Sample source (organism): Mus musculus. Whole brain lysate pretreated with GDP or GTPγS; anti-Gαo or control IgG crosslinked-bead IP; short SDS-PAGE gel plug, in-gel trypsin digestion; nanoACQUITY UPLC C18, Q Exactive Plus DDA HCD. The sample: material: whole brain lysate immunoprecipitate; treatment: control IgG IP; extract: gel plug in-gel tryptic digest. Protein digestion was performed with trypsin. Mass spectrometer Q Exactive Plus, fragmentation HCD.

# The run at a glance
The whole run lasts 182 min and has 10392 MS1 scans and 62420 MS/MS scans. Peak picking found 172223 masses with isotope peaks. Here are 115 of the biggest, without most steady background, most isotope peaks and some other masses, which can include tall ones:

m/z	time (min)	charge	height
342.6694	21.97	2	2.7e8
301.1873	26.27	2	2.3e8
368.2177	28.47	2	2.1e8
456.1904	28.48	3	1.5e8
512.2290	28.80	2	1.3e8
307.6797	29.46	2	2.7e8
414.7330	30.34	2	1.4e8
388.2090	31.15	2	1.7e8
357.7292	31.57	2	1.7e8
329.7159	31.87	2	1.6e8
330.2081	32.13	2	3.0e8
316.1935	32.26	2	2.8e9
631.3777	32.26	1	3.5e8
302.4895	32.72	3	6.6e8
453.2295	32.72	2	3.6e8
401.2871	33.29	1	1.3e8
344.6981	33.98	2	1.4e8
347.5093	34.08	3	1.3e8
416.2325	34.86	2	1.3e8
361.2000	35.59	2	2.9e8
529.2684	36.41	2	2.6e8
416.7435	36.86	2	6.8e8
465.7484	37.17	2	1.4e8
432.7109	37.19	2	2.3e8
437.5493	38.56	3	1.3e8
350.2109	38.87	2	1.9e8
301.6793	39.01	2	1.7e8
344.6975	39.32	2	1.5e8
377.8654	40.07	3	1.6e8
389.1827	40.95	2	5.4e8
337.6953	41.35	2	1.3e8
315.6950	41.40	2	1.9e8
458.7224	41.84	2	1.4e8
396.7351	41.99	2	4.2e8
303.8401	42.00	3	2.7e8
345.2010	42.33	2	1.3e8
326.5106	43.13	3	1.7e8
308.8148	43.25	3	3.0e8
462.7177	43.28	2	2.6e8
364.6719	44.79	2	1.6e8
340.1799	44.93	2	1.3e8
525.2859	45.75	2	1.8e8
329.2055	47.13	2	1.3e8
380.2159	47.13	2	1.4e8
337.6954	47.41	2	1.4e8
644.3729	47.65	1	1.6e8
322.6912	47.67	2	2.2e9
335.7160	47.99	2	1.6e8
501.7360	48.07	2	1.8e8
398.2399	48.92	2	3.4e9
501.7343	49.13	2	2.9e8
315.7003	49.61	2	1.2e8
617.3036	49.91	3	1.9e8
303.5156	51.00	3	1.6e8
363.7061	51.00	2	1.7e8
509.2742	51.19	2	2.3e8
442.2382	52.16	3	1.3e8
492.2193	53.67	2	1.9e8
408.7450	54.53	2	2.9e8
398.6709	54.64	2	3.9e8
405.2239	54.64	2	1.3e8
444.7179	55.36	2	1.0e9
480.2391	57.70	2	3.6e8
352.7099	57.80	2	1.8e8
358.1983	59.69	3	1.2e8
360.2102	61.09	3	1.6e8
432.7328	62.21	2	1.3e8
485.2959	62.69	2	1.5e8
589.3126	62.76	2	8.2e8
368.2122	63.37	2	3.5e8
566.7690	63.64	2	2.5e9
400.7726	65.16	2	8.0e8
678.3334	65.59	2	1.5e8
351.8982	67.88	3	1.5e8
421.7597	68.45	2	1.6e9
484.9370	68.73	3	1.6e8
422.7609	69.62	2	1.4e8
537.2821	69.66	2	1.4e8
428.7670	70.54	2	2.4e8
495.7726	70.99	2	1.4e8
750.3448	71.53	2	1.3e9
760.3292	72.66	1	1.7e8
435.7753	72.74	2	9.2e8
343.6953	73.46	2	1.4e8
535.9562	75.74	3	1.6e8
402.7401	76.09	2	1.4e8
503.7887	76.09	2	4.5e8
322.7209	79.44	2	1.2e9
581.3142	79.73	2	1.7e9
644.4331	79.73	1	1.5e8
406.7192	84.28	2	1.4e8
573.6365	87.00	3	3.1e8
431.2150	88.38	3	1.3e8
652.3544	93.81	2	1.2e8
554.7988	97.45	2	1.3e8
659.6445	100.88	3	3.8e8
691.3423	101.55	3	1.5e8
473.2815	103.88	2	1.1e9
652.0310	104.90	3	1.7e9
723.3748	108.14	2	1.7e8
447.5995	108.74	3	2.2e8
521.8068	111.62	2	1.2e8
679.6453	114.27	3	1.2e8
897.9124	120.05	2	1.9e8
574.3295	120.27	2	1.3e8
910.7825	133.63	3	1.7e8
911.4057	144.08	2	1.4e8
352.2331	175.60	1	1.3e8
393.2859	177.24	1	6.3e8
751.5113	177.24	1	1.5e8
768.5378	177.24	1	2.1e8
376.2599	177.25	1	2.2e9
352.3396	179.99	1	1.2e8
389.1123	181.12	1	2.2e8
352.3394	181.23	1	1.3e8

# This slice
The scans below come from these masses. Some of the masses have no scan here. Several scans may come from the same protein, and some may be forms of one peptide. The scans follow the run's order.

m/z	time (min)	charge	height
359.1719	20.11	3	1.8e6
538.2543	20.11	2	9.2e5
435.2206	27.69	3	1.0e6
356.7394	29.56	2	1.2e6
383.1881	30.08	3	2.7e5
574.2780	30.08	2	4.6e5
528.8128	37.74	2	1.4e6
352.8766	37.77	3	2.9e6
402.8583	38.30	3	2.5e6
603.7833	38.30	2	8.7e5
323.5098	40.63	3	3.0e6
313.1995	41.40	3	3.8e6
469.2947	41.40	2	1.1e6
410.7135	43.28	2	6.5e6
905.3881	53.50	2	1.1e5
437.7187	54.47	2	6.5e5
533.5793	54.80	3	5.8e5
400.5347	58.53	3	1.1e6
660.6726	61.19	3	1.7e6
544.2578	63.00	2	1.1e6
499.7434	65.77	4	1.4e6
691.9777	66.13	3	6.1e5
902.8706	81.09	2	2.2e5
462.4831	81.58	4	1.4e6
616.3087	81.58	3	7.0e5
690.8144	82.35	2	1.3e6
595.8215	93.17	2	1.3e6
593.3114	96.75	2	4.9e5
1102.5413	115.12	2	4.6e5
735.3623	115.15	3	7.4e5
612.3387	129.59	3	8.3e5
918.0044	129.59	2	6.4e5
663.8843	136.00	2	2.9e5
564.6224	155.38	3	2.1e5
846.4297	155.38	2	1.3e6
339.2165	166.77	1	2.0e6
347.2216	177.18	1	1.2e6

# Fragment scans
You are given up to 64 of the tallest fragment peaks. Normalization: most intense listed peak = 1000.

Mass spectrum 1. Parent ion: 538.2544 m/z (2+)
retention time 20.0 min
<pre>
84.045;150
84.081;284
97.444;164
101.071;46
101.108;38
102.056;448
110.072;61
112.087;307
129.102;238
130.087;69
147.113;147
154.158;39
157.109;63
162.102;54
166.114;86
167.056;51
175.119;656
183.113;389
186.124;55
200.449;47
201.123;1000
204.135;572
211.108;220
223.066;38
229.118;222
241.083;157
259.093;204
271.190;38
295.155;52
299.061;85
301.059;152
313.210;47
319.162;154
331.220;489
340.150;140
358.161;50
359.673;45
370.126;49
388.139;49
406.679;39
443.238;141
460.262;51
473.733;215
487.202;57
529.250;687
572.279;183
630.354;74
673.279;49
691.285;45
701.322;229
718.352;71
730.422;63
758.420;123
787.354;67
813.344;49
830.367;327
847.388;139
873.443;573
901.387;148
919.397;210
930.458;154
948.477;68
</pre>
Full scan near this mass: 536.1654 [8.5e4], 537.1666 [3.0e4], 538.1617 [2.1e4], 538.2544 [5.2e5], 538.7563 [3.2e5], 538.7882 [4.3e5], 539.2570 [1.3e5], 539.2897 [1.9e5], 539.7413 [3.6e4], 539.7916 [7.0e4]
Explained peaks:
mz,ion
201.123,a(2)
529.250,prec-H2O 2+
175.119,y(1)
331.220,y(2)
102.056,a(1)
830.367,y(6)-NH3
112.087,imm R-NH3
701.322,y(5)-NH3
229.118,b(2)
211.108,b(2)-H2O
473.733,y(7) 2+
259.093,EE internal
572.279,y(4)-NH3
241.083,EE-H2O internal
84.045,imm E-H2O
901.387,b(7)
443.238,y(3)-NH3
340.150,b(3)-H2O
847.388,y(6)
718.352,y(5)
157.109,y(1)-H2O
487.202,b(4)
295.155,y(4) 2+
460.262,y(3)
358.161,b(3)
313.210,y(2)-H2O
359.673,y(5) 2+
Match: EVEEEERR
Confidence: 99%
Alternatives: none
From: LIM and calponin homology domains-containing protein 1 (Limch1, Q3UH68)

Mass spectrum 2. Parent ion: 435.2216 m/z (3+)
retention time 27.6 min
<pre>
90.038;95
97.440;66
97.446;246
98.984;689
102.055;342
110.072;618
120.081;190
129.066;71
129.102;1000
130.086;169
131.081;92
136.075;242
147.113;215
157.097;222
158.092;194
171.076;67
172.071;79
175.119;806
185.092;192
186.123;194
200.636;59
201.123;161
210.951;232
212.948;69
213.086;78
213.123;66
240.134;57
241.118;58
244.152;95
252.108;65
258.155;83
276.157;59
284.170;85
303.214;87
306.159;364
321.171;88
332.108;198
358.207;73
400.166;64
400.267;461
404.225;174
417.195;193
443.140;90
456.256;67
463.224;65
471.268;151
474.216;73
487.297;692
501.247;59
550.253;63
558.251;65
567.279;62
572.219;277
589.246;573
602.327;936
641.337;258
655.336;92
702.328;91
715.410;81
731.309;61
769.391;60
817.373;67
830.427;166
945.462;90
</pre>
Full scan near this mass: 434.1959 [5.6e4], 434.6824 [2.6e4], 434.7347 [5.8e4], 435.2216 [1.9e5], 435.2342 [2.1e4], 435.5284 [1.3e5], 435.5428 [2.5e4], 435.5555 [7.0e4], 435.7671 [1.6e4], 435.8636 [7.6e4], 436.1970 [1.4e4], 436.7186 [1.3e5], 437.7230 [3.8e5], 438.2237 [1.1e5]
Explained peaks:
mz,ion
602.327,y(5)
175.119,y(1)
487.297,y(4)
589.246,b(5)
400.267,y(3)
102.055,imm E
572.219,b(5)-NH3
332.108,TDD internal
158.092,y(1)-NH3
830.427,y(7)
244.152,y(4) 2+
702.328,b(6)
945.462,y(8)
303.214,y(2)
715.410,y(6)
358.207,y(6) 2+
474.216,b(4)
200.636,y(3) 2+
241.118,b(2)-NH3
240.134,b(2)-H2O
Match: KETDDIDSPKR
Confidence: 99%
Alternatives: none
From: LIM and calponin homology domains-containing protein 1 (Limch1, Q3UH68)

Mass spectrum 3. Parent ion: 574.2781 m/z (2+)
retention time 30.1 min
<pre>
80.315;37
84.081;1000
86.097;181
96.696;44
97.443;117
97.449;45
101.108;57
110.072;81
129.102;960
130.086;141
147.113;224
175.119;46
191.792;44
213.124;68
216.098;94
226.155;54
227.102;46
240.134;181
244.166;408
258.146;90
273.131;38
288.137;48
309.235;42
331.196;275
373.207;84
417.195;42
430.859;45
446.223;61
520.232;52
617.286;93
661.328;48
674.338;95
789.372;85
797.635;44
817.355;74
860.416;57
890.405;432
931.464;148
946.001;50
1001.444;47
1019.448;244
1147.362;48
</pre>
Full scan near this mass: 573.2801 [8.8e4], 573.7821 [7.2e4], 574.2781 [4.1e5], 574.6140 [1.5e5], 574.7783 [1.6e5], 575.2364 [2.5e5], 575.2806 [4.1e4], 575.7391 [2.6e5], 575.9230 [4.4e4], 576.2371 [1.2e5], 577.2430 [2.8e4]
Relative to scan 2, the neutral mass is about 156.10 Da lighter. Shifted by that mass: scan 2's y(2) to 147.113 (y(1) here), y(3) to 244.166 (y(2) here), y(4) to 331.196 (y(3) here), y(5) to 446.223 (y(4) here), y(7) to 674.338 (y(6) here).
Explained peaks:
mz,ion
84.081,imm K-NH3
129.102,y(1)-H2O
890.405,y(8)
244.166,y(2)
331.196,y(3)
1019.448,y(9)
147.113,y(1)
86.097,imm L/I
240.134,b(2)-H2O
130.086,y(1)-NH3
674.338,y(6)
258.146,b(2)
789.372,y(7)
817.355,b(7)
446.223,y(4)
101.108,a(1)
226.155,y(2)-H2O
1001.444,b(9)
Match: KETDDIDSPK
Confidence: 99%
Alternatives: none
From: LIM and calponin homology domains-containing protein 1 (Limch1, Q3UH68)

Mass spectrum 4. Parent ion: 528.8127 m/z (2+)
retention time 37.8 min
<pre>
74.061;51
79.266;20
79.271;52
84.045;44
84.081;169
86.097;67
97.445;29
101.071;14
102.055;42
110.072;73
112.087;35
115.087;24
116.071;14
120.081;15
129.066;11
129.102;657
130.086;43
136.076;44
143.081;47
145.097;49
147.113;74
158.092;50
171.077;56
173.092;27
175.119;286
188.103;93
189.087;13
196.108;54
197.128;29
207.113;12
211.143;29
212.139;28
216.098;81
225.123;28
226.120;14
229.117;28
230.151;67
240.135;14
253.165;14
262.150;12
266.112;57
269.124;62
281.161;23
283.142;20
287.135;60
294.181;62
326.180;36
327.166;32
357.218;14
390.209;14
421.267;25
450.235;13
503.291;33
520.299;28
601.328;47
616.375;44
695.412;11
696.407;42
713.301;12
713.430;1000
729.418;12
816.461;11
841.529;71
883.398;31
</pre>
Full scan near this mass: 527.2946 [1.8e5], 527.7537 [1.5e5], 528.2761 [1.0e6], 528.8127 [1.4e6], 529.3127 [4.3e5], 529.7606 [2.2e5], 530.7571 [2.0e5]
Explained peaks:
mz,ion
713.430,y(6)
175.119,y(1)
84.081,imm K-NH3
188.103,a(2)
216.098,b(2)
841.529,y(7)
86.097,imm L/I
230.151,TK internal
74.061,imm T
158.092,y(1)-NH3
84.045,imm Q-NH3
616.375,y(5)
696.407,y(6)-NH3
326.180,b(3)-H2O
112.087,imm R-NH3
503.291,y(4)
327.166,b(3)-NH3
211.143,PL internal
520.299,prec-NH3 2+
212.139,TK-H2O internal
421.267,y(7) 2+
357.218,y(6) 2+
101.071,imm Q
390.209,y(3)
262.150,y(2)
695.412,y(6)-H2O
Match: NTKPLLQSR
Confidence: 99%
Alternatives: none
From: AP-3 complex subunit beta-2 (Ap3b2, Q9JME5) (or a close relative)

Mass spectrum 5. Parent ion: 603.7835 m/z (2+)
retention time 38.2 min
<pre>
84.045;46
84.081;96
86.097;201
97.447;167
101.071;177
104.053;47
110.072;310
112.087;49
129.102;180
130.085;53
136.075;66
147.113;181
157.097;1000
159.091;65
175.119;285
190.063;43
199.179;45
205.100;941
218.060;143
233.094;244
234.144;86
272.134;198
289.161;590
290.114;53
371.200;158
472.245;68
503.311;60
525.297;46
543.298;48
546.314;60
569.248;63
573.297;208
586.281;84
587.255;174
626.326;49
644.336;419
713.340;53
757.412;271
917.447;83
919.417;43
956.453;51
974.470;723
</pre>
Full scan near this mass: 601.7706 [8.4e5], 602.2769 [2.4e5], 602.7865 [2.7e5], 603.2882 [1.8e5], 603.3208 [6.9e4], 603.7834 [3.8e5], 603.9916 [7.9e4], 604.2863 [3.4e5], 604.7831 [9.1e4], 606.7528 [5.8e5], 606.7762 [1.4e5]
Explained peaks:
mz,ion
205.100,a(2)
974.470,y(9)
644.336,y(6)
110.072,imm H
757.412,y(7)
233.094,b(2)
573.297,y(5)
86.097,imm L/I
147.113,y(1)
129.102,y(1)-H2O
371.200,y(3)
218.060,GC(+57.02) internal
84.081,imm K-NH3
234.144,y(2)
917.447,y(8)
472.245,y(4)
130.085,y(1)-NH3
290.114,b(3)
956.453,y(9)-H2O
626.326,y(6)-H2O
104.053,imm M
190.063,GC(+57.02)-CO internal
Match: TMGC(+57.02)LATTHSK
Confidence: 99%
Alternatives: none
From: 4-aminobutyrate aminotransferase, mitochondrial (Abat, P61922)

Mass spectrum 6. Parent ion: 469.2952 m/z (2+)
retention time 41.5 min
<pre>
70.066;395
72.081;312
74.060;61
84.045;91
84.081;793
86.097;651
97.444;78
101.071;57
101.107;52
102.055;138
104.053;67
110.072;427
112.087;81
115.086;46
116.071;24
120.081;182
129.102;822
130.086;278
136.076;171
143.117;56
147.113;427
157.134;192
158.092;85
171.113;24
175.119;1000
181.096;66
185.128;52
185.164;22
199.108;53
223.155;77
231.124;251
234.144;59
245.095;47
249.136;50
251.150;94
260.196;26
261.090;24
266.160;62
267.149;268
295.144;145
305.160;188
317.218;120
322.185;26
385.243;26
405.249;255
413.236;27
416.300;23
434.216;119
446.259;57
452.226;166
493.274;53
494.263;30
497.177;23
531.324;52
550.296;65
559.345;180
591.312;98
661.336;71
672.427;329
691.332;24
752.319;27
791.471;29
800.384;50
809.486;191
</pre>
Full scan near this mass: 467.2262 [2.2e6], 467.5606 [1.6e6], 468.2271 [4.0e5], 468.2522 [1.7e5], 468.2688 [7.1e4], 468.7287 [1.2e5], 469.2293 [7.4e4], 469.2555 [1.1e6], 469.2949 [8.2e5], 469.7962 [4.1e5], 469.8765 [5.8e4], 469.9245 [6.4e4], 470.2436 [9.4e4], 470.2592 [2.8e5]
Explained peaks:
mz,ion
129.102,y(1)-H2O
84.081,imm K-NH3
86.097,imm L/I
110.072,imm H
147.113,y(1)
672.427,y(6)
130.086,y(1)-NH3
405.249,y(7) 2+
809.486,y(7)
559.345,y(5)
102.055,imm E
317.218,y(3)
84.045,imm E-H2O
266.160,b(2)
446.259,y(4)
493.274,HIIE internal
101.107,a(1)
249.136,b(2)-NH3
791.471,b(7)
413.236,IIEG internal
260.196,y(2)
Match: KHIIEGLK
Confidence: 99%
Alternatives: none
From: Voltage-gated potassium channel subunit beta-2 (Kcnab2, P62482) (or a close relative)

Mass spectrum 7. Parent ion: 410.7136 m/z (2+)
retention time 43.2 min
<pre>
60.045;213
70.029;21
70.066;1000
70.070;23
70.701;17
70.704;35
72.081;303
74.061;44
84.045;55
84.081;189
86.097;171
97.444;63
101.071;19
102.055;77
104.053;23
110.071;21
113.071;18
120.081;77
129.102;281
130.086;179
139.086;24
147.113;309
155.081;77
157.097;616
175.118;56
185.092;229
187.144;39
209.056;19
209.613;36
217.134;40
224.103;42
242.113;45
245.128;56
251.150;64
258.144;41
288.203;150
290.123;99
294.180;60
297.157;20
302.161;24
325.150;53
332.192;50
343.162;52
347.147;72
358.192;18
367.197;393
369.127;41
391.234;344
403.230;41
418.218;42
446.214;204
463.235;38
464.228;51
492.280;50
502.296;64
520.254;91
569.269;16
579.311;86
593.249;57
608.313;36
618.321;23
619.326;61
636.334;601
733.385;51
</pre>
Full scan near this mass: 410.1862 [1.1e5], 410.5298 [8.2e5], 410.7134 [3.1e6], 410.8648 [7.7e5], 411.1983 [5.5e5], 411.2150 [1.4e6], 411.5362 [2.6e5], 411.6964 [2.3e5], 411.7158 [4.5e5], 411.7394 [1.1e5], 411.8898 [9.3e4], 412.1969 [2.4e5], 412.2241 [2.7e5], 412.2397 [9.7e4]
Explained peaks:
mz,ion
70.066,imm P
157.097,a(2)
636.334,y(6)
367.197,y(7) 2+
391.234,y(3)
147.113,y(1)
129.102,y(1)-H2O
185.092,b(2)
60.045,a(1)
84.081,imm K-NH3
130.086,y(1)-NH3
579.311,y(5)
155.081,PG internal
120.081,imm F
294.180,y(2)
245.128,PF internal
343.162,PGST internal
733.385,y(7)
492.280,y(4)
242.113,b(3)
74.061,imm T
224.103,b(3)-H2O
217.134,PF-CO internal
618.321,y(6)-H2O
358.192,y(7)-H2O 2+
Match: SPGSTPFK
Confidence: 99%
Alternatives: none
From: LIM and calponin homology domains-containing protein 1 (Limch1, Q3UH68)

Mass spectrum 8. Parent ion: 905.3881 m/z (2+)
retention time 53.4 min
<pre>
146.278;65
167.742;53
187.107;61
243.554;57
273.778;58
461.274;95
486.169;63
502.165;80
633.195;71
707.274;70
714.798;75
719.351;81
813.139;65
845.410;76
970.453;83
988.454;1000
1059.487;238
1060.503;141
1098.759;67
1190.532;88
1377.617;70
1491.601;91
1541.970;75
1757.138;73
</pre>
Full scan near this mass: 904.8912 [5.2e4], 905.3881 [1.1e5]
Explained peaks:
mz,ion
988.454,y(9)
1059.487,y(10)
461.274,y(4)
1491.601,y(14)
1190.532,y(11)
970.453,y(9)-H2O
719.351,y(6)
187.107,b(2)
Match: VSMN(+0.98)GEMAPGDEEGKEK as its M+1 isotope
Confidence: 90%
Alternatives: none
From: LIM and calponin homology domains-containing protein 1 (Limch1, Q3UH68)

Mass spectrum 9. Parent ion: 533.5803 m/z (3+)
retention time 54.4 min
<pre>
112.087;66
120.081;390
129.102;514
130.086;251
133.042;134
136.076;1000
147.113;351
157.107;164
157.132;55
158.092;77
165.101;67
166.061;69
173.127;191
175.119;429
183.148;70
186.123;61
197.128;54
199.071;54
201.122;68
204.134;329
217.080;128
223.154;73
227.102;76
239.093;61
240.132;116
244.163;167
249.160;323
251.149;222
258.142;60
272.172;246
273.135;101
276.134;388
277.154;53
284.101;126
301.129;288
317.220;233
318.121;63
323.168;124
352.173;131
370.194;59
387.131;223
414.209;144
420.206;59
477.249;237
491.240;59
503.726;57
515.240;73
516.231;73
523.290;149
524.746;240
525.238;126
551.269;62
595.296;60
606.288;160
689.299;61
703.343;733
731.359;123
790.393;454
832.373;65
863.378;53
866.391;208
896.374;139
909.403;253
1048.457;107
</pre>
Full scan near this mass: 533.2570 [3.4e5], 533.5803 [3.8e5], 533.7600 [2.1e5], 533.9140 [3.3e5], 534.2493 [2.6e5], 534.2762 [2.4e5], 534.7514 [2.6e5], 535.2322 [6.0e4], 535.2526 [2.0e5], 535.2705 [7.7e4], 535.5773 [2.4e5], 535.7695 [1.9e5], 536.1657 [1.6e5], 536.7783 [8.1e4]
Explained peaks:
mz,ion
136.076,imm Y
703.343,y(6)
129.102,y(1)-H2O
147.113,y(1)
204.134,y(2)
301.129,b(2)
130.086,y(1)-NH3
477.249,y(4)
317.220,y(3)
387.131,PEC(+57.02) internal
606.288,y(5)
414.209,b(3)
896.374,b(7)
133.042,imm C(cam)
352.173,y(6) 2+
1048.457,y(9)
273.135,a(2)
516.231,y(9)-NH3 2+
832.373,y(7)
551.269,b(4)
186.123,y(2)-H2O
689.299,b(11)-H2O 2+
Match: YHLHSEEPEC(+57.02)LGK
Confidence: 99%
Alternatives: none
From: Calmodulin-regulated spectrin-associated protein 1 (Camsap1, A2AHC3)

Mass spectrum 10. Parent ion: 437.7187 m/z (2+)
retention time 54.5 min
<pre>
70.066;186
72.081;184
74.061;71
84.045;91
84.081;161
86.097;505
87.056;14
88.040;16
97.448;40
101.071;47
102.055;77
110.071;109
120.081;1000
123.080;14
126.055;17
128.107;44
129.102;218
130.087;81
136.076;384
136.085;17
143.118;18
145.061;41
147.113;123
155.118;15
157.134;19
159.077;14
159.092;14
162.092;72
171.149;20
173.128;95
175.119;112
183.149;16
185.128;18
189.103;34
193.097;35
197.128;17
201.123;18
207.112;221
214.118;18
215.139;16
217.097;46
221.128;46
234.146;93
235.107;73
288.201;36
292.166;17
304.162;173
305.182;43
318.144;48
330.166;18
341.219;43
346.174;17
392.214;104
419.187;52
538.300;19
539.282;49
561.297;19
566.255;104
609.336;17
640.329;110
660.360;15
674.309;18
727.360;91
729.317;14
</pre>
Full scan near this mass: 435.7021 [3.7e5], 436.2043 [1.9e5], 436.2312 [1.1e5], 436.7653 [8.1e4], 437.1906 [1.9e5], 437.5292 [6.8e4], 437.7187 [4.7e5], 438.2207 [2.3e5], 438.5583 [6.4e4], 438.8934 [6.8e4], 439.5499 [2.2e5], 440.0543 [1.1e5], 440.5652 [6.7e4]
Explained peaks:
mz,ion
120.081,imm F
207.112,a(2)
129.102,y(1)-H2O
84.081,imm K-NH3
147.113,y(1)
640.329,y(6)
392.214,y(4)
234.146,y(2)
727.360,y(7)
130.087,y(1)-NH3
235.107,b(2)
74.061,imm T
539.282,y(5)
318.144,b(3)-H2O
217.097,b(2)-H2O
305.182,y(3)
Match: FSTFSASK
Confidence: 99%
Alternatives: none
From: Calmodulin-regulated spectrin-associated protein 1 (Camsap1, A2AHC3)

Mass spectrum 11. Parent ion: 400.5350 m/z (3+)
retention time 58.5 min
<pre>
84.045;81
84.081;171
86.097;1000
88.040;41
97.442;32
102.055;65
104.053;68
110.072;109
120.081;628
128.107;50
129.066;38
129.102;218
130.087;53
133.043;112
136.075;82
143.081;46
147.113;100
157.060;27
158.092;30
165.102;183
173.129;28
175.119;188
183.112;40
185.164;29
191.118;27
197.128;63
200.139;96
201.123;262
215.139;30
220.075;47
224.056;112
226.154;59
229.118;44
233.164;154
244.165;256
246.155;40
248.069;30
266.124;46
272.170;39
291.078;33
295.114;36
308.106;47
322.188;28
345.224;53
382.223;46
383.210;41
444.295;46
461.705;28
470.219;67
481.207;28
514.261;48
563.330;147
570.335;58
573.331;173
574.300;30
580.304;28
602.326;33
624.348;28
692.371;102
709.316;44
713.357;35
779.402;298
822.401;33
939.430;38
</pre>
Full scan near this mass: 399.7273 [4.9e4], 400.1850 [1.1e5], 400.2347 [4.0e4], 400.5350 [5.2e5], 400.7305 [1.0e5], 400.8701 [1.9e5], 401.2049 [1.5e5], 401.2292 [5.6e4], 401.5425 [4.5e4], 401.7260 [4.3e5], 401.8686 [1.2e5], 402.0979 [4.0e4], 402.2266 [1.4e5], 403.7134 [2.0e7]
Explained peaks:
mz,ion
86.097,imm L/I
120.081,imm F
129.102,y(1)-H2O
84.081,imm K-NH3
233.164,a(2)
133.043,imm C(cam)
147.113,y(1)
84.045,imm E-H2O
470.219,y(7) 2+
102.055,imm E
130.087,y(1)-NH3
939.430,y(7)
461.705,y(7)-NH3 2+
Match: LFKC(+57.02)KEC(+57.02)SK
Confidence: 40%
Alternatives: something unlisted (60%)
From: Zinc finger protein 354A (Znf354a, Q61751), if the peptide is right

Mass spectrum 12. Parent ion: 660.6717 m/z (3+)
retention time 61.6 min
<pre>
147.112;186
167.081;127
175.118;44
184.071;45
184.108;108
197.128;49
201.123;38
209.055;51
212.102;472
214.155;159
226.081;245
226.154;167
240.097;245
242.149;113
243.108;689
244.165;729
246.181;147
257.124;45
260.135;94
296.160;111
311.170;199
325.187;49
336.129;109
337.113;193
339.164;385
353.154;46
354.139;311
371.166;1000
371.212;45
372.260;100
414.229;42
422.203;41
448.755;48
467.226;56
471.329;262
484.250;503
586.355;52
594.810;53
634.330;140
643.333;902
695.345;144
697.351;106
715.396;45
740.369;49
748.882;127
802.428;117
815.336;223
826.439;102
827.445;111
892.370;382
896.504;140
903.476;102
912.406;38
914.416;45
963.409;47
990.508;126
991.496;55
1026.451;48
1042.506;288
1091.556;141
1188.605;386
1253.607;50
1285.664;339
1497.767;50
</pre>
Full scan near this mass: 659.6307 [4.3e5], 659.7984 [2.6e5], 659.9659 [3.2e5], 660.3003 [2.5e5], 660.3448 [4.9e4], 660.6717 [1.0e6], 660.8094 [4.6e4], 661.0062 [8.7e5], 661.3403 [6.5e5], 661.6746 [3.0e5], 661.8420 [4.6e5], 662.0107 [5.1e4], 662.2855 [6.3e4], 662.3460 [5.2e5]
Explained peaks:
mz,ion
371.166,b(3)
643.333,y(12) 2+
244.165,y(2)
243.108,b(2)
484.250,b(4)
212.102,PN internal
1188.605,y(11)
1285.664,y(12)
354.139,b(3)-NH3
471.329,y(4)
226.081,b(2)-NH3
147.112,y(1)
226.154,y(2)-H2O
214.155,QI-CO internal
695.345,b(6)
1091.556,y(10)
634.330,y(12)-H2O 2+
748.882,y(14) 2+
990.508,prec 2+
802.428,y(7)
242.149,QI internal
296.160,PPT internal
184.108,PN-CO internal
903.476,y(8)
372.260,y(3)
467.226,b(4)-NH3
594.810,y(11) 2+
586.355,y(5)
740.369,y(14)-NH3 2+
325.187,IPN internal
353.154,b(3)-H2O
257.124,QQ internal
715.396,y(6)
Match: NQQIPNPPTSTSEDVKPK
Confidence: 99%
Alternatives: none
From: LIM and calponin homology domains-containing protein 1 (Limch1, Q3UH68)

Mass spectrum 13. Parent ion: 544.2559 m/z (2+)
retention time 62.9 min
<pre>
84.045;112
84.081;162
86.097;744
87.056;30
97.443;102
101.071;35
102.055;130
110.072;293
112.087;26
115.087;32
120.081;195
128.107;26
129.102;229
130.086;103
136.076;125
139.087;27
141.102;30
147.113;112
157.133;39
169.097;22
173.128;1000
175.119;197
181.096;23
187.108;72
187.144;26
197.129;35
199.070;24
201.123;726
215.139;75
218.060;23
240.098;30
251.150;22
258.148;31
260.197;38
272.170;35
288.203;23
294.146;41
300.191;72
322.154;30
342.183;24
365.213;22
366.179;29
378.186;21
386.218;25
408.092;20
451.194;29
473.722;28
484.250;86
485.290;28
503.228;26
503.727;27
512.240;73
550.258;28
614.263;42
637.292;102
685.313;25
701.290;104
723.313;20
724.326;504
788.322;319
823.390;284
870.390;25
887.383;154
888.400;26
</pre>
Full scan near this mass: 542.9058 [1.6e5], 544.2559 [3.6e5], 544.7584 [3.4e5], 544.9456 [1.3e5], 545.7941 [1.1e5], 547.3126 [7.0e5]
Explained peaks:
mz,ion
173.128,a(2)
86.097,imm L/I
201.123,b(2)
724.326,y(6)-CH4SO
788.322,y(6)
823.390,y(7)-CH4SO
175.119,y(1)
887.383,y(7)
102.055,imm E
136.076,imm Y
84.045,imm E-H2O
701.290,y(5)
637.292,y(5)-CH4SO
300.191,b(3)
187.108,VS internal
614.263,y(4)
322.154,y(2)
451.194,y(3)
550.258,y(4)-CH4SO
112.087,imm R-NH3
169.097,VS-H2O internal
Match: SLVSSYEM(+15.99)R
Confidence: 99%
Alternatives: none
From: Tsc22 domain family, member 4 (Tsc22d4, D3YZZ4)

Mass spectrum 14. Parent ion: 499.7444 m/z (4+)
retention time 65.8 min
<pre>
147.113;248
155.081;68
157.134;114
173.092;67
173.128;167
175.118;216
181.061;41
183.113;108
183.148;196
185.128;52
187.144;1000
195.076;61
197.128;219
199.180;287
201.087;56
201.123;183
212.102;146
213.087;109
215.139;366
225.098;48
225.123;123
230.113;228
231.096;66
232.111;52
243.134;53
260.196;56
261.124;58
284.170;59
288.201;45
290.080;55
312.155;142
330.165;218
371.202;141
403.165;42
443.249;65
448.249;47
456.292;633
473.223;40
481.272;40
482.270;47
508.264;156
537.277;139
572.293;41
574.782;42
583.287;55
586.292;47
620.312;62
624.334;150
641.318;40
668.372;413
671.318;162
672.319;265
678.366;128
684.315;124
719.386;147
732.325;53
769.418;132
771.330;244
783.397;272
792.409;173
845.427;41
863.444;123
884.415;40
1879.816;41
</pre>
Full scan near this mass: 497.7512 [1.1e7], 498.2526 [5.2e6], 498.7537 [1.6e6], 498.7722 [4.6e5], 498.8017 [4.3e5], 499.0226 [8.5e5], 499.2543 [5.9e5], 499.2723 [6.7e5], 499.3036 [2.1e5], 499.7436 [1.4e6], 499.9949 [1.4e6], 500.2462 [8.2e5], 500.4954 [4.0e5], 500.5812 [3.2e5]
Explained peaks:
mz,ion
147.113,y(1)
330.165,b(3)
201.123,b(2)
792.409,y(7)
173.128,a(2)
508.264,y(4)
312.155,b(3)-H2O
371.202,y(3)
678.366,y(6)
863.444,y(8)
183.113,b(2)-H2O
443.249,b(4)
284.170,y(2)
583.287,y(11) 2+
732.325,b(6)
574.782,y(11)-NH3 2+
403.165,LEC(+57.02) internal
845.427,y(8)-H2O
572.293,b(5)
473.223,TELE internal
Match: VTELEC(+57.02)VSSQANAVHSHK
Confidence: 99%
Alternatives: none
From: Homer protein homolog 1 (Homer1, Q9Z2Y3)

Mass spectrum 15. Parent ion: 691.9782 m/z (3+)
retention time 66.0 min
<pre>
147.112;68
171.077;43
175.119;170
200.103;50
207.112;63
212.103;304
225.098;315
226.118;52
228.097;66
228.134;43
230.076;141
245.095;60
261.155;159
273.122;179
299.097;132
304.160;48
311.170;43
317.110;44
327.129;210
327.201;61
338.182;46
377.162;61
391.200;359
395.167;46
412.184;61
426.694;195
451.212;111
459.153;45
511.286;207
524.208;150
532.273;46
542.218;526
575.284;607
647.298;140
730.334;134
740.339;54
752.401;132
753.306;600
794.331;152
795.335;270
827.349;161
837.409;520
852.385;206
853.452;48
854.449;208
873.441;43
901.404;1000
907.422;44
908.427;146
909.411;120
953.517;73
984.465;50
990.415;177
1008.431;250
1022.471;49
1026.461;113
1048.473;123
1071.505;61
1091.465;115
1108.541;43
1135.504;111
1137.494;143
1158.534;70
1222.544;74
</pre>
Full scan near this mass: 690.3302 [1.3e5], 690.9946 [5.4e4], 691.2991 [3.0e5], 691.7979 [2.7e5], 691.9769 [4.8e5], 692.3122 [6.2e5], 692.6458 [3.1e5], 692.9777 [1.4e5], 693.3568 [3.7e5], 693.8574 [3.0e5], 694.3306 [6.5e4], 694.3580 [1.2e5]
Explained peaks:
mz,ion
901.404,y(8)
575.284,y(5)
753.306,b(7)
542.218,b(5)
837.409,y(8)-CH4SO
391.200,y(3)
225.098,b(2)
212.103,PN internal
1008.431,b(10)-H2O
327.129,PND internal
511.286,y(5)-CH4SO
852.385,b(8)
426.694,b(8) 2+
524.208,b(5)-H2O
230.076,ND internal
1048.473,y(9)
1026.461,b(10)
1135.504,y(10)
451.212,y(8) 2+
1222.544,y(11)
1158.534,y(11)-CH4SO
147.112,y(1)
327.201,y(3)-CH4SO
377.162,b(7) 2+
1071.505,y(10)-CH4SO
245.095,PM(+15.99) internal
395.167,b(4)-H2O
311.170,PNV internal
Match: SHSTEPNVSSFPNDPSPM(+15.99)K
Confidence: 99%
Alternatives: none
From: LIM and calponin homology domains-containing protein 1 (Limch1, Q3UH68)

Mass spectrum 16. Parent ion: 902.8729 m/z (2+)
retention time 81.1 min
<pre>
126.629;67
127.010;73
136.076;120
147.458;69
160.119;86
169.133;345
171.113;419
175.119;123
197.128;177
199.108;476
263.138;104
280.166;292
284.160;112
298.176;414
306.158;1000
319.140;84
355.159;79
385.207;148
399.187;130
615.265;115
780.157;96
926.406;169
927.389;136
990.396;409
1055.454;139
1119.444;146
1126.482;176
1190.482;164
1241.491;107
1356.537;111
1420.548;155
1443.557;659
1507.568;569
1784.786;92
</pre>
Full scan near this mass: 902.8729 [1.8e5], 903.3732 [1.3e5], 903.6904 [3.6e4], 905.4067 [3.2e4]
Explained peaks:
mz,ion
306.158,y(2)
1507.568,y(13)
199.108,b(2)
171.113,a(2)
298.176,b(3)
990.396,y(8)
169.133,PV-CO internal
280.166,b(3)-H2O
197.128,PV internal
1126.482,y(10)-CH4SO
926.406,y(8)-CH4SO
1190.482,y(10)
385.207,b(4)
1119.444,y(9)
399.187,PVSD internal
175.119,y(1)
615.265,b(6)
284.160,PVS internal
1356.537,y(12)-CH4SO
Match: TPVSDDAESTSM(+15.99)FDMR
Confidence: 98%
Alternatives: none
From: LIM and calponin homology domains-containing protein 1 (Limch1, Q3UH68)

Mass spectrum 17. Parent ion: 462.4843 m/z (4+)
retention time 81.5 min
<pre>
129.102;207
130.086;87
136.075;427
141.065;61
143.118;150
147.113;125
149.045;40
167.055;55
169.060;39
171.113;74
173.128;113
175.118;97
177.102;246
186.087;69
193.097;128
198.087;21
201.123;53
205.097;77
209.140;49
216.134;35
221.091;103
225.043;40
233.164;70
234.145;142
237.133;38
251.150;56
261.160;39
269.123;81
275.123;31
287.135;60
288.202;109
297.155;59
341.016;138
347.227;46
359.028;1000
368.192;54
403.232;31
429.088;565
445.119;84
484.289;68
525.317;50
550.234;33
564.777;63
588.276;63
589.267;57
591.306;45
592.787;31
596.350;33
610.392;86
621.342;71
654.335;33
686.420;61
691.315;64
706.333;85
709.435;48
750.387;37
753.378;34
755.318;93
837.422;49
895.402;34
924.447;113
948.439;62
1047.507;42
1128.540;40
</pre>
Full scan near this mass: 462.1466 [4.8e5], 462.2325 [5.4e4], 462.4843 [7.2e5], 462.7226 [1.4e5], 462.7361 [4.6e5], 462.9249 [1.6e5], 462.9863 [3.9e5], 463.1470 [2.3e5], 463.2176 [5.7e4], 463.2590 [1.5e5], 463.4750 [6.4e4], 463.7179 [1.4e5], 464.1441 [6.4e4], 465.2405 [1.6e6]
Explained peaks:
mz,ion
136.075,imm Y
129.102,y(1)-H2O
234.145,y(2)
147.113,y(1)
924.447,y(8)
130.086,y(1)-NH3
269.123,b(3)-H2O
621.342,y(5)
186.087,b(2)
484.289,y(4)
588.276,b(6)-H2O
564.777,y(10) 2+
287.135,b(3)
589.267,b(6)-NH3
368.192,b(4)-H2O
837.422,y(7)
347.227,y(3)
1128.540,y(10)
169.060,b(2)-NH3
750.387,y(6)
216.134,y(2)-H2O
Match: ANTVYGLGFSSEHHLSK
Confidence: 99%
Alternatives: none
From: Homer protein homolog 1 (Homer1, Q9Z2Y3)

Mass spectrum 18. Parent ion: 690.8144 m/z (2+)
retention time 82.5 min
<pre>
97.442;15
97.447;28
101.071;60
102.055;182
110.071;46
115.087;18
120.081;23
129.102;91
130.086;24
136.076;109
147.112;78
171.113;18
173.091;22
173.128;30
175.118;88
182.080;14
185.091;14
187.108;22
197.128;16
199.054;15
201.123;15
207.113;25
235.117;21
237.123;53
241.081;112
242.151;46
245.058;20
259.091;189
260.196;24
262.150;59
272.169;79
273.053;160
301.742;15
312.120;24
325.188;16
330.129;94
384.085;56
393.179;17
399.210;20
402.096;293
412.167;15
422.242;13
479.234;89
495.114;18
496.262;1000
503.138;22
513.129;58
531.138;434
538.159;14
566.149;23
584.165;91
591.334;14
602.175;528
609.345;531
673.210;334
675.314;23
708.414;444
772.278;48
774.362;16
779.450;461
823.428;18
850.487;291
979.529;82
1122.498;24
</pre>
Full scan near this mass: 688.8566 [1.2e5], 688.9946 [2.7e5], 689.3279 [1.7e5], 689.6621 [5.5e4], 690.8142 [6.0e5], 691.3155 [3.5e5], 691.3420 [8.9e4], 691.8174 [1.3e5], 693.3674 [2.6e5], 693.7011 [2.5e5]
Explained peaks:
mz,ion
496.262,y(4)
609.345,y(5)
602.175,b(5)
779.450,y(7)
708.414,y(6)
531.138,b(4)
673.210,b(6)
402.096,b(3)
850.487,y(8)
259.091,EE internal
102.055,imm E
273.053,b(2)
241.081,EE-H2O internal
330.129,EEA internal
584.165,b(5)-H2O
479.234,y(4)-NH3
175.118,y(1)
979.529,y(9)
262.150,y(2)
513.129,b(4)-H2O
384.085,b(3)-H2O
772.278,b(7)
110.071,imm H
242.151,AAV internal
312.120,EEA-H2O internal
235.117,PH internal
399.210,y(3)
245.058,a(2)
171.113,AV internal
591.334,y(5)-H2O
Match: C(+39.99)EEEAAVLPHSR
Confidence: 75%
Alternatives: something unlisted (25%)
From: LIM and calponin homology domains-containing protein 1 (Limch1, Q3UH68), if the peptide is right

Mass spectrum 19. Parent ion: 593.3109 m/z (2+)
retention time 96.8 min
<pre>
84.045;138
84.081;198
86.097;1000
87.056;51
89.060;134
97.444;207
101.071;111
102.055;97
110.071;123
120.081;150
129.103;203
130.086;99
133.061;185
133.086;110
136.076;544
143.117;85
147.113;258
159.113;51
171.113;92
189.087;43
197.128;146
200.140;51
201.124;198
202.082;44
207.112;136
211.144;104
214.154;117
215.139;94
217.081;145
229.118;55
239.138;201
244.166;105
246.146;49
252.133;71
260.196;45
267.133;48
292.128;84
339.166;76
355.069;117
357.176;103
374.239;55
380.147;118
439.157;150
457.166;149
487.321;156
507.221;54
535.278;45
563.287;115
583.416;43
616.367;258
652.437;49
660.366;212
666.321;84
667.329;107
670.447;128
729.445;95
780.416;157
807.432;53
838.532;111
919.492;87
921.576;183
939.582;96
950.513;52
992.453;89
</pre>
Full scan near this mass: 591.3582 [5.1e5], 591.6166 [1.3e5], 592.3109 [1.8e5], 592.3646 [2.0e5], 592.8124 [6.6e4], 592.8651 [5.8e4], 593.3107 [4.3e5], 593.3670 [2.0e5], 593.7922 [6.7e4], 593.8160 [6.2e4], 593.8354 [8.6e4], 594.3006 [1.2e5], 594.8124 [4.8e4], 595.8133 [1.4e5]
Explained peaks:
mz,ion
86.097,imm L/I
616.367,y(5)
147.113,y(1)
129.103,y(1)-H2O
84.081,imm K-NH3
487.321,y(4)
439.157,b(5)-H2O
457.166,b(5)
84.045,a(1)
101.071,imm Q
357.176,EIN internal
130.086,y(1)-NH3
102.055,imm E
729.445,y(6)
339.166,EIN-H2O internal
374.239,y(3)
87.056,imm N
260.196,y(2)
Match: (-17.03)-QGSNSIEINIK
Confidence: 99%
Alternatives: none
From: LIM and calponin homology domains-containing protein 1 (Limch1, Q3UH68)

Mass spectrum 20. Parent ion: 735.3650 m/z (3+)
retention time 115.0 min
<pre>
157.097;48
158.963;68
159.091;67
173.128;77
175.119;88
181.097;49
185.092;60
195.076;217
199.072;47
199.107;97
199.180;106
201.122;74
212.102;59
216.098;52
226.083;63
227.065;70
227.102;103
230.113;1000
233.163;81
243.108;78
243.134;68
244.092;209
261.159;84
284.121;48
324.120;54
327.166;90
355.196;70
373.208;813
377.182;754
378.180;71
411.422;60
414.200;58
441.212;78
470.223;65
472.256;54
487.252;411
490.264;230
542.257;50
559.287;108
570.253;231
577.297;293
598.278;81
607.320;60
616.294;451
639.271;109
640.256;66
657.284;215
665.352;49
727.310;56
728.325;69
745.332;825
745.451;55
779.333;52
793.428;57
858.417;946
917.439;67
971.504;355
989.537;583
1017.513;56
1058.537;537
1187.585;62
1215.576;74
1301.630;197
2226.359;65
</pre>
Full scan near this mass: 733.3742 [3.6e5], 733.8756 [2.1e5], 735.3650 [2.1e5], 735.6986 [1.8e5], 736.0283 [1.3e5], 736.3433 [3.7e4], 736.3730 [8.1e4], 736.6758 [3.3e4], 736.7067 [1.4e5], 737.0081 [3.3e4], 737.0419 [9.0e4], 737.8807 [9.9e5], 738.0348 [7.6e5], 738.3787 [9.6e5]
Explained peaks:
mz,ion
230.113,b(2)
858.417,y(7)
745.332,y(6)
373.208,y(3)
377.182,b(3)
1058.537,y(9)
616.294,y(5)
487.252,y(4)
971.504,y(8)
577.297,b(5)
570.253,PTQNE internal
490.264,b(4)
657.284,PTQNES internal
244.092,NE internal
1301.630,y(11)
559.287,b(5)-H2O
227.102,PE internal
199.107,PT internal
327.166,PTQ internal
261.159,FL internal
598.278,y(5)-H2O
233.163,FL-CO internal
243.108,QN internal
441.212,PTQN internal
173.128,LS-CO internal
1215.576,b(11)-H2O
201.122,LS internal
355.196,y(3)-H2O
243.134,LE internal
470.223,y(4)-NH3
226.083,NE-H2O internal
1187.585,y(10)
185.092,SP internal
212.102,b(2)-H2O
414.200,SPTQ internal
472.256,b(4)-H2O
216.098,NE-CO internal
181.097,PT-H2O internal
157.097,SP-CO internal
Match: TQFLSPTQNESLLEENPEK
Confidence: 99%
Alternatives: none
From: AP-3 complex subunit beta-2 (Ap3b2, Q9JME5)

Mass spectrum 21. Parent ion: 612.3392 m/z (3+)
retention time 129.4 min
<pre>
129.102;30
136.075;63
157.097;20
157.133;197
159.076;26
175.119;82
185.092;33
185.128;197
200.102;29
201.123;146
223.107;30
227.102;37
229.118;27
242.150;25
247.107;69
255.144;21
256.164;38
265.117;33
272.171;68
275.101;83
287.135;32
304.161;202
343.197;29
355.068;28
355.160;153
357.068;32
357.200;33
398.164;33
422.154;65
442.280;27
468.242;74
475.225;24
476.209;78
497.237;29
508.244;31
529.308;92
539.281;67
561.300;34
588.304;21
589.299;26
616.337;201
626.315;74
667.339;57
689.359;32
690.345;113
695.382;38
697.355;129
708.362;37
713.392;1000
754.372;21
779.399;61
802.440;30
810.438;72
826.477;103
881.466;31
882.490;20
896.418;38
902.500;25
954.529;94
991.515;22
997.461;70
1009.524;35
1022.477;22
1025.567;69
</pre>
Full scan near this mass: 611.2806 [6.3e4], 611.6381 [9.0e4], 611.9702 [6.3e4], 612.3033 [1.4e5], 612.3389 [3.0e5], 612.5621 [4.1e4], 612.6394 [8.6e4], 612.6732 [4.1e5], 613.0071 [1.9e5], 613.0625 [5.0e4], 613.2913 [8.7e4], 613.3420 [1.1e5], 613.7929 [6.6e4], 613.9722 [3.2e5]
Explained peaks:
mz,ion
713.392,y(7)
616.337,y(6)
185.128,b(2)
157.133,a(2)
355.160,PEQ internal
697.355,b(7)
826.477,y(8)
954.529,y(9)
529.308,y(5)
175.119,y(1)
468.242,PEQL internal
810.438,b(8)
1025.567,y(10)
272.171,y(2)
539.281,PEQLA internal
667.339,PEQLAQ internal
256.164,b(3)
695.382,y(7)-H2O
227.102,PE internal
1009.524,b(10)
185.092,SP internal
357.200,y(7) 2+
881.466,b(9)
343.197,b(4)
200.102,AQ internal
442.280,y(4)
159.076,AS internal
242.150,QL internal
991.515,b(10)-H2O
255.144,y(2)-NH3
157.097,SP-CO internal
882.490,y(17) 2+
Match: ALASPEQLAQLPSSGLPR
Confidence: 99%
Alternatives: none
From: Tsc22 domain family, member 4 (Tsc22d4, D3YZZ4)

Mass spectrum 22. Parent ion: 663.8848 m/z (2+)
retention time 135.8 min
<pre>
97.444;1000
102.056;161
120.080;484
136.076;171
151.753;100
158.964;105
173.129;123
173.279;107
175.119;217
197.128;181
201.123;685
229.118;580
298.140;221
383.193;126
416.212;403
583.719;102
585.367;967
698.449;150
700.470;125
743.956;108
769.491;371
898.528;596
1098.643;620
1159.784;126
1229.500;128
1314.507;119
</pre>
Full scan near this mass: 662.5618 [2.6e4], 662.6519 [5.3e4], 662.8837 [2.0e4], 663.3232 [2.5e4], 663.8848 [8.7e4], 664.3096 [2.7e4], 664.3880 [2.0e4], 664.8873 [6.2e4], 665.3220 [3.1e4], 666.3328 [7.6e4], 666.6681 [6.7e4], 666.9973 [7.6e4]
Explained peaks:
mz,ion
585.367,y(5)
201.123,a(2)
1098.643,y(10)
898.528,y(8)
229.118,b(2)
769.491,y(7)
298.140,b(3)-H2O
175.119,y(1)
102.056,imm E
698.449,y(6)
Match: VESLEALPILSR
Confidence: 99%
Alternatives: none
From: Calmodulin-regulated spectrin-associated protein 1 (Camsap1, A2AHC3)

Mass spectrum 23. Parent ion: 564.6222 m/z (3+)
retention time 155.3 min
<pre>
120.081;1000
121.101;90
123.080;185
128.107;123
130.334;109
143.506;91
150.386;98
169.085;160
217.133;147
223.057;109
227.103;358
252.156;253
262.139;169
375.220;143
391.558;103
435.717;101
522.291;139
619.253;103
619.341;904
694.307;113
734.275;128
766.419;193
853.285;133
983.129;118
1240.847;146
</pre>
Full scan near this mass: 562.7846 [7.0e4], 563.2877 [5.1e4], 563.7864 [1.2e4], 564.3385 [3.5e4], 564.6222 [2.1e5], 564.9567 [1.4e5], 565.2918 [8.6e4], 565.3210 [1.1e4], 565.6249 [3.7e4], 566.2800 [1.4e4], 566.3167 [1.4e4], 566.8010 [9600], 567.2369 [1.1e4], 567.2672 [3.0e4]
Explained peaks:
mz,ion
120.081,imm F
619.341,y(5)
227.103,PE internal
766.419,y(6)
262.139,y(2)
375.220,y(3)
522.291,y(4)
694.307,b(7)-H2O
Match: SPEPEATLTFPFLDK
Confidence: 90%
Alternatives: none
From: LIM and calponin homology domains-containing protein 1 (Limch1, Q3UH68)

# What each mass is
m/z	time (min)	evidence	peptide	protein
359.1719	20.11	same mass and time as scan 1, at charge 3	EVEEEERR	Limch1
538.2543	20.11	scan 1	EVEEEERR	Limch1
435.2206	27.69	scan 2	KETDDIDSPKR	Limch1
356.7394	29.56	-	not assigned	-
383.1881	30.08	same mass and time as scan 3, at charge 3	KETDDIDSPK	Limch1
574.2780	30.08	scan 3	KETDDIDSPK	Limch1
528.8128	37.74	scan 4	NTKPLLQSR	Ap3b2 (or a close relative)
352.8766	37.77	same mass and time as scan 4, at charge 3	NTKPLLQSR	Ap3b2 (or a close relative)
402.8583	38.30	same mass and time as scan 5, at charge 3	TMGC(+57.02)LATTHSK	Abat
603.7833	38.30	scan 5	TMGC(+57.02)LATTHSK	Abat
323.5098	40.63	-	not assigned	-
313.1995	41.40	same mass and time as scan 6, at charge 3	KHIIEGLK	Kcnab2 (or a close relative)
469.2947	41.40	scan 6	KHIIEGLK	Kcnab2 (or a close relative)
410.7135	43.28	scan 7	SPGSTPFK	Limch1
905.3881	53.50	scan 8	VSMN(+0.98)GEMAPGDEEGKEK as its M+1 isotope	Limch1
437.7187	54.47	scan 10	FSTFSASK	Camsap1
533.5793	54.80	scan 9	YHLHSEEPEC(+57.02)LGK	Camsap1
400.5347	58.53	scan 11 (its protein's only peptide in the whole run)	LFKC(+57.02)KEC(+57.02)SK (only a guess)	Znf354a, if the peptide is right (rests on one peptide)
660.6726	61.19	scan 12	NQQIPNPPTSTSEDVKPK	Limch1
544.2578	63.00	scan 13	SLVSSYEM(+15.99)R	Tsc22d4
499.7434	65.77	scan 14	VTELEC(+57.02)VSSQANAVHSHK	Homer1
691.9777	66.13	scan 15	SHSTEPNVSSFPNDPSPM(+15.99)K	Limch1
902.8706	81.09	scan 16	TPVSDDAESTSM(+15.99)FDMR	Limch1
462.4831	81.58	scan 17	ANTVYGLGFSSEHHLSK	Homer1
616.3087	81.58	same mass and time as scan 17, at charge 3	ANTVYGLGFSSEHHLSK	Homer1
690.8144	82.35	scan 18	C(+39.99)EEEAAVLPHSR (uncertain)	Limch1, if the peptide is right
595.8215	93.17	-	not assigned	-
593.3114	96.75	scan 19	(-17.03)-QGSNSIEINIK	Limch1
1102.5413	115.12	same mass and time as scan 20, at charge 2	TQFLSPTQNESLLEENPEK	Ap3b2
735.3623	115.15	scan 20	TQFLSPTQNESLLEENPEK	Ap3b2
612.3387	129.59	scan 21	ALASPEQLAQLPSSGLPR	Tsc22d4
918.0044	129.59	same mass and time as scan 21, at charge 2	ALASPEQLAQLPSSGLPR	Tsc22d4
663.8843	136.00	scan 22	VESLEALPILSR	Camsap1
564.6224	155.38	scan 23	SPEPEATLTFPFLDK	Limch1
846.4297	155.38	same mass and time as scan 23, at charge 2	SPEPEATLTFPFLDK	Limch1
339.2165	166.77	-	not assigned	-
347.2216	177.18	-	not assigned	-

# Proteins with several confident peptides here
- Scans 1, 2, 3, 7, 8, 12, 15, 16, 19 and 23: 10 peptides of LIM and calponin homology domains-containing protein 1 (Limch1, Q3UH68). These scans cover residues 162-172, 317-332, 469-487, 560-576, 609-619, 719-733, 757-764, 809-816 and 942-959 of its 1057 residues. Scan 18 may belong here too.
- Scans 4 and 20: 2 peptides of AP-3 complex subunit beta-2 (Ap3b2, Q9JME5). These scans cover residues 249-267 and 308-316 of its 1082 residues. 1 of the peptides could also come from a close relative.
- Scans 9, 10 and 22: 3 peptides of Calmodulin-regulated spectrin-associated protein 1 (Camsap1, A2AHC3). These scans cover residues 171-178, 397-409 and 1405-1416 of its 1581 residues.
- Scans 13 and 21: 2 peptides of Tsc22 domain family, member 4 (Tsc22d4, D3YZZ4). These scans cover residues 10-18 and 140-157 of its 168 residues.
- Scans 14 and 17: 2 peptides of Homer protein homolog 1 (Homer1, Q9Z2Y3). These scans cover residues 82-98 and 241-258 of its 366 residues.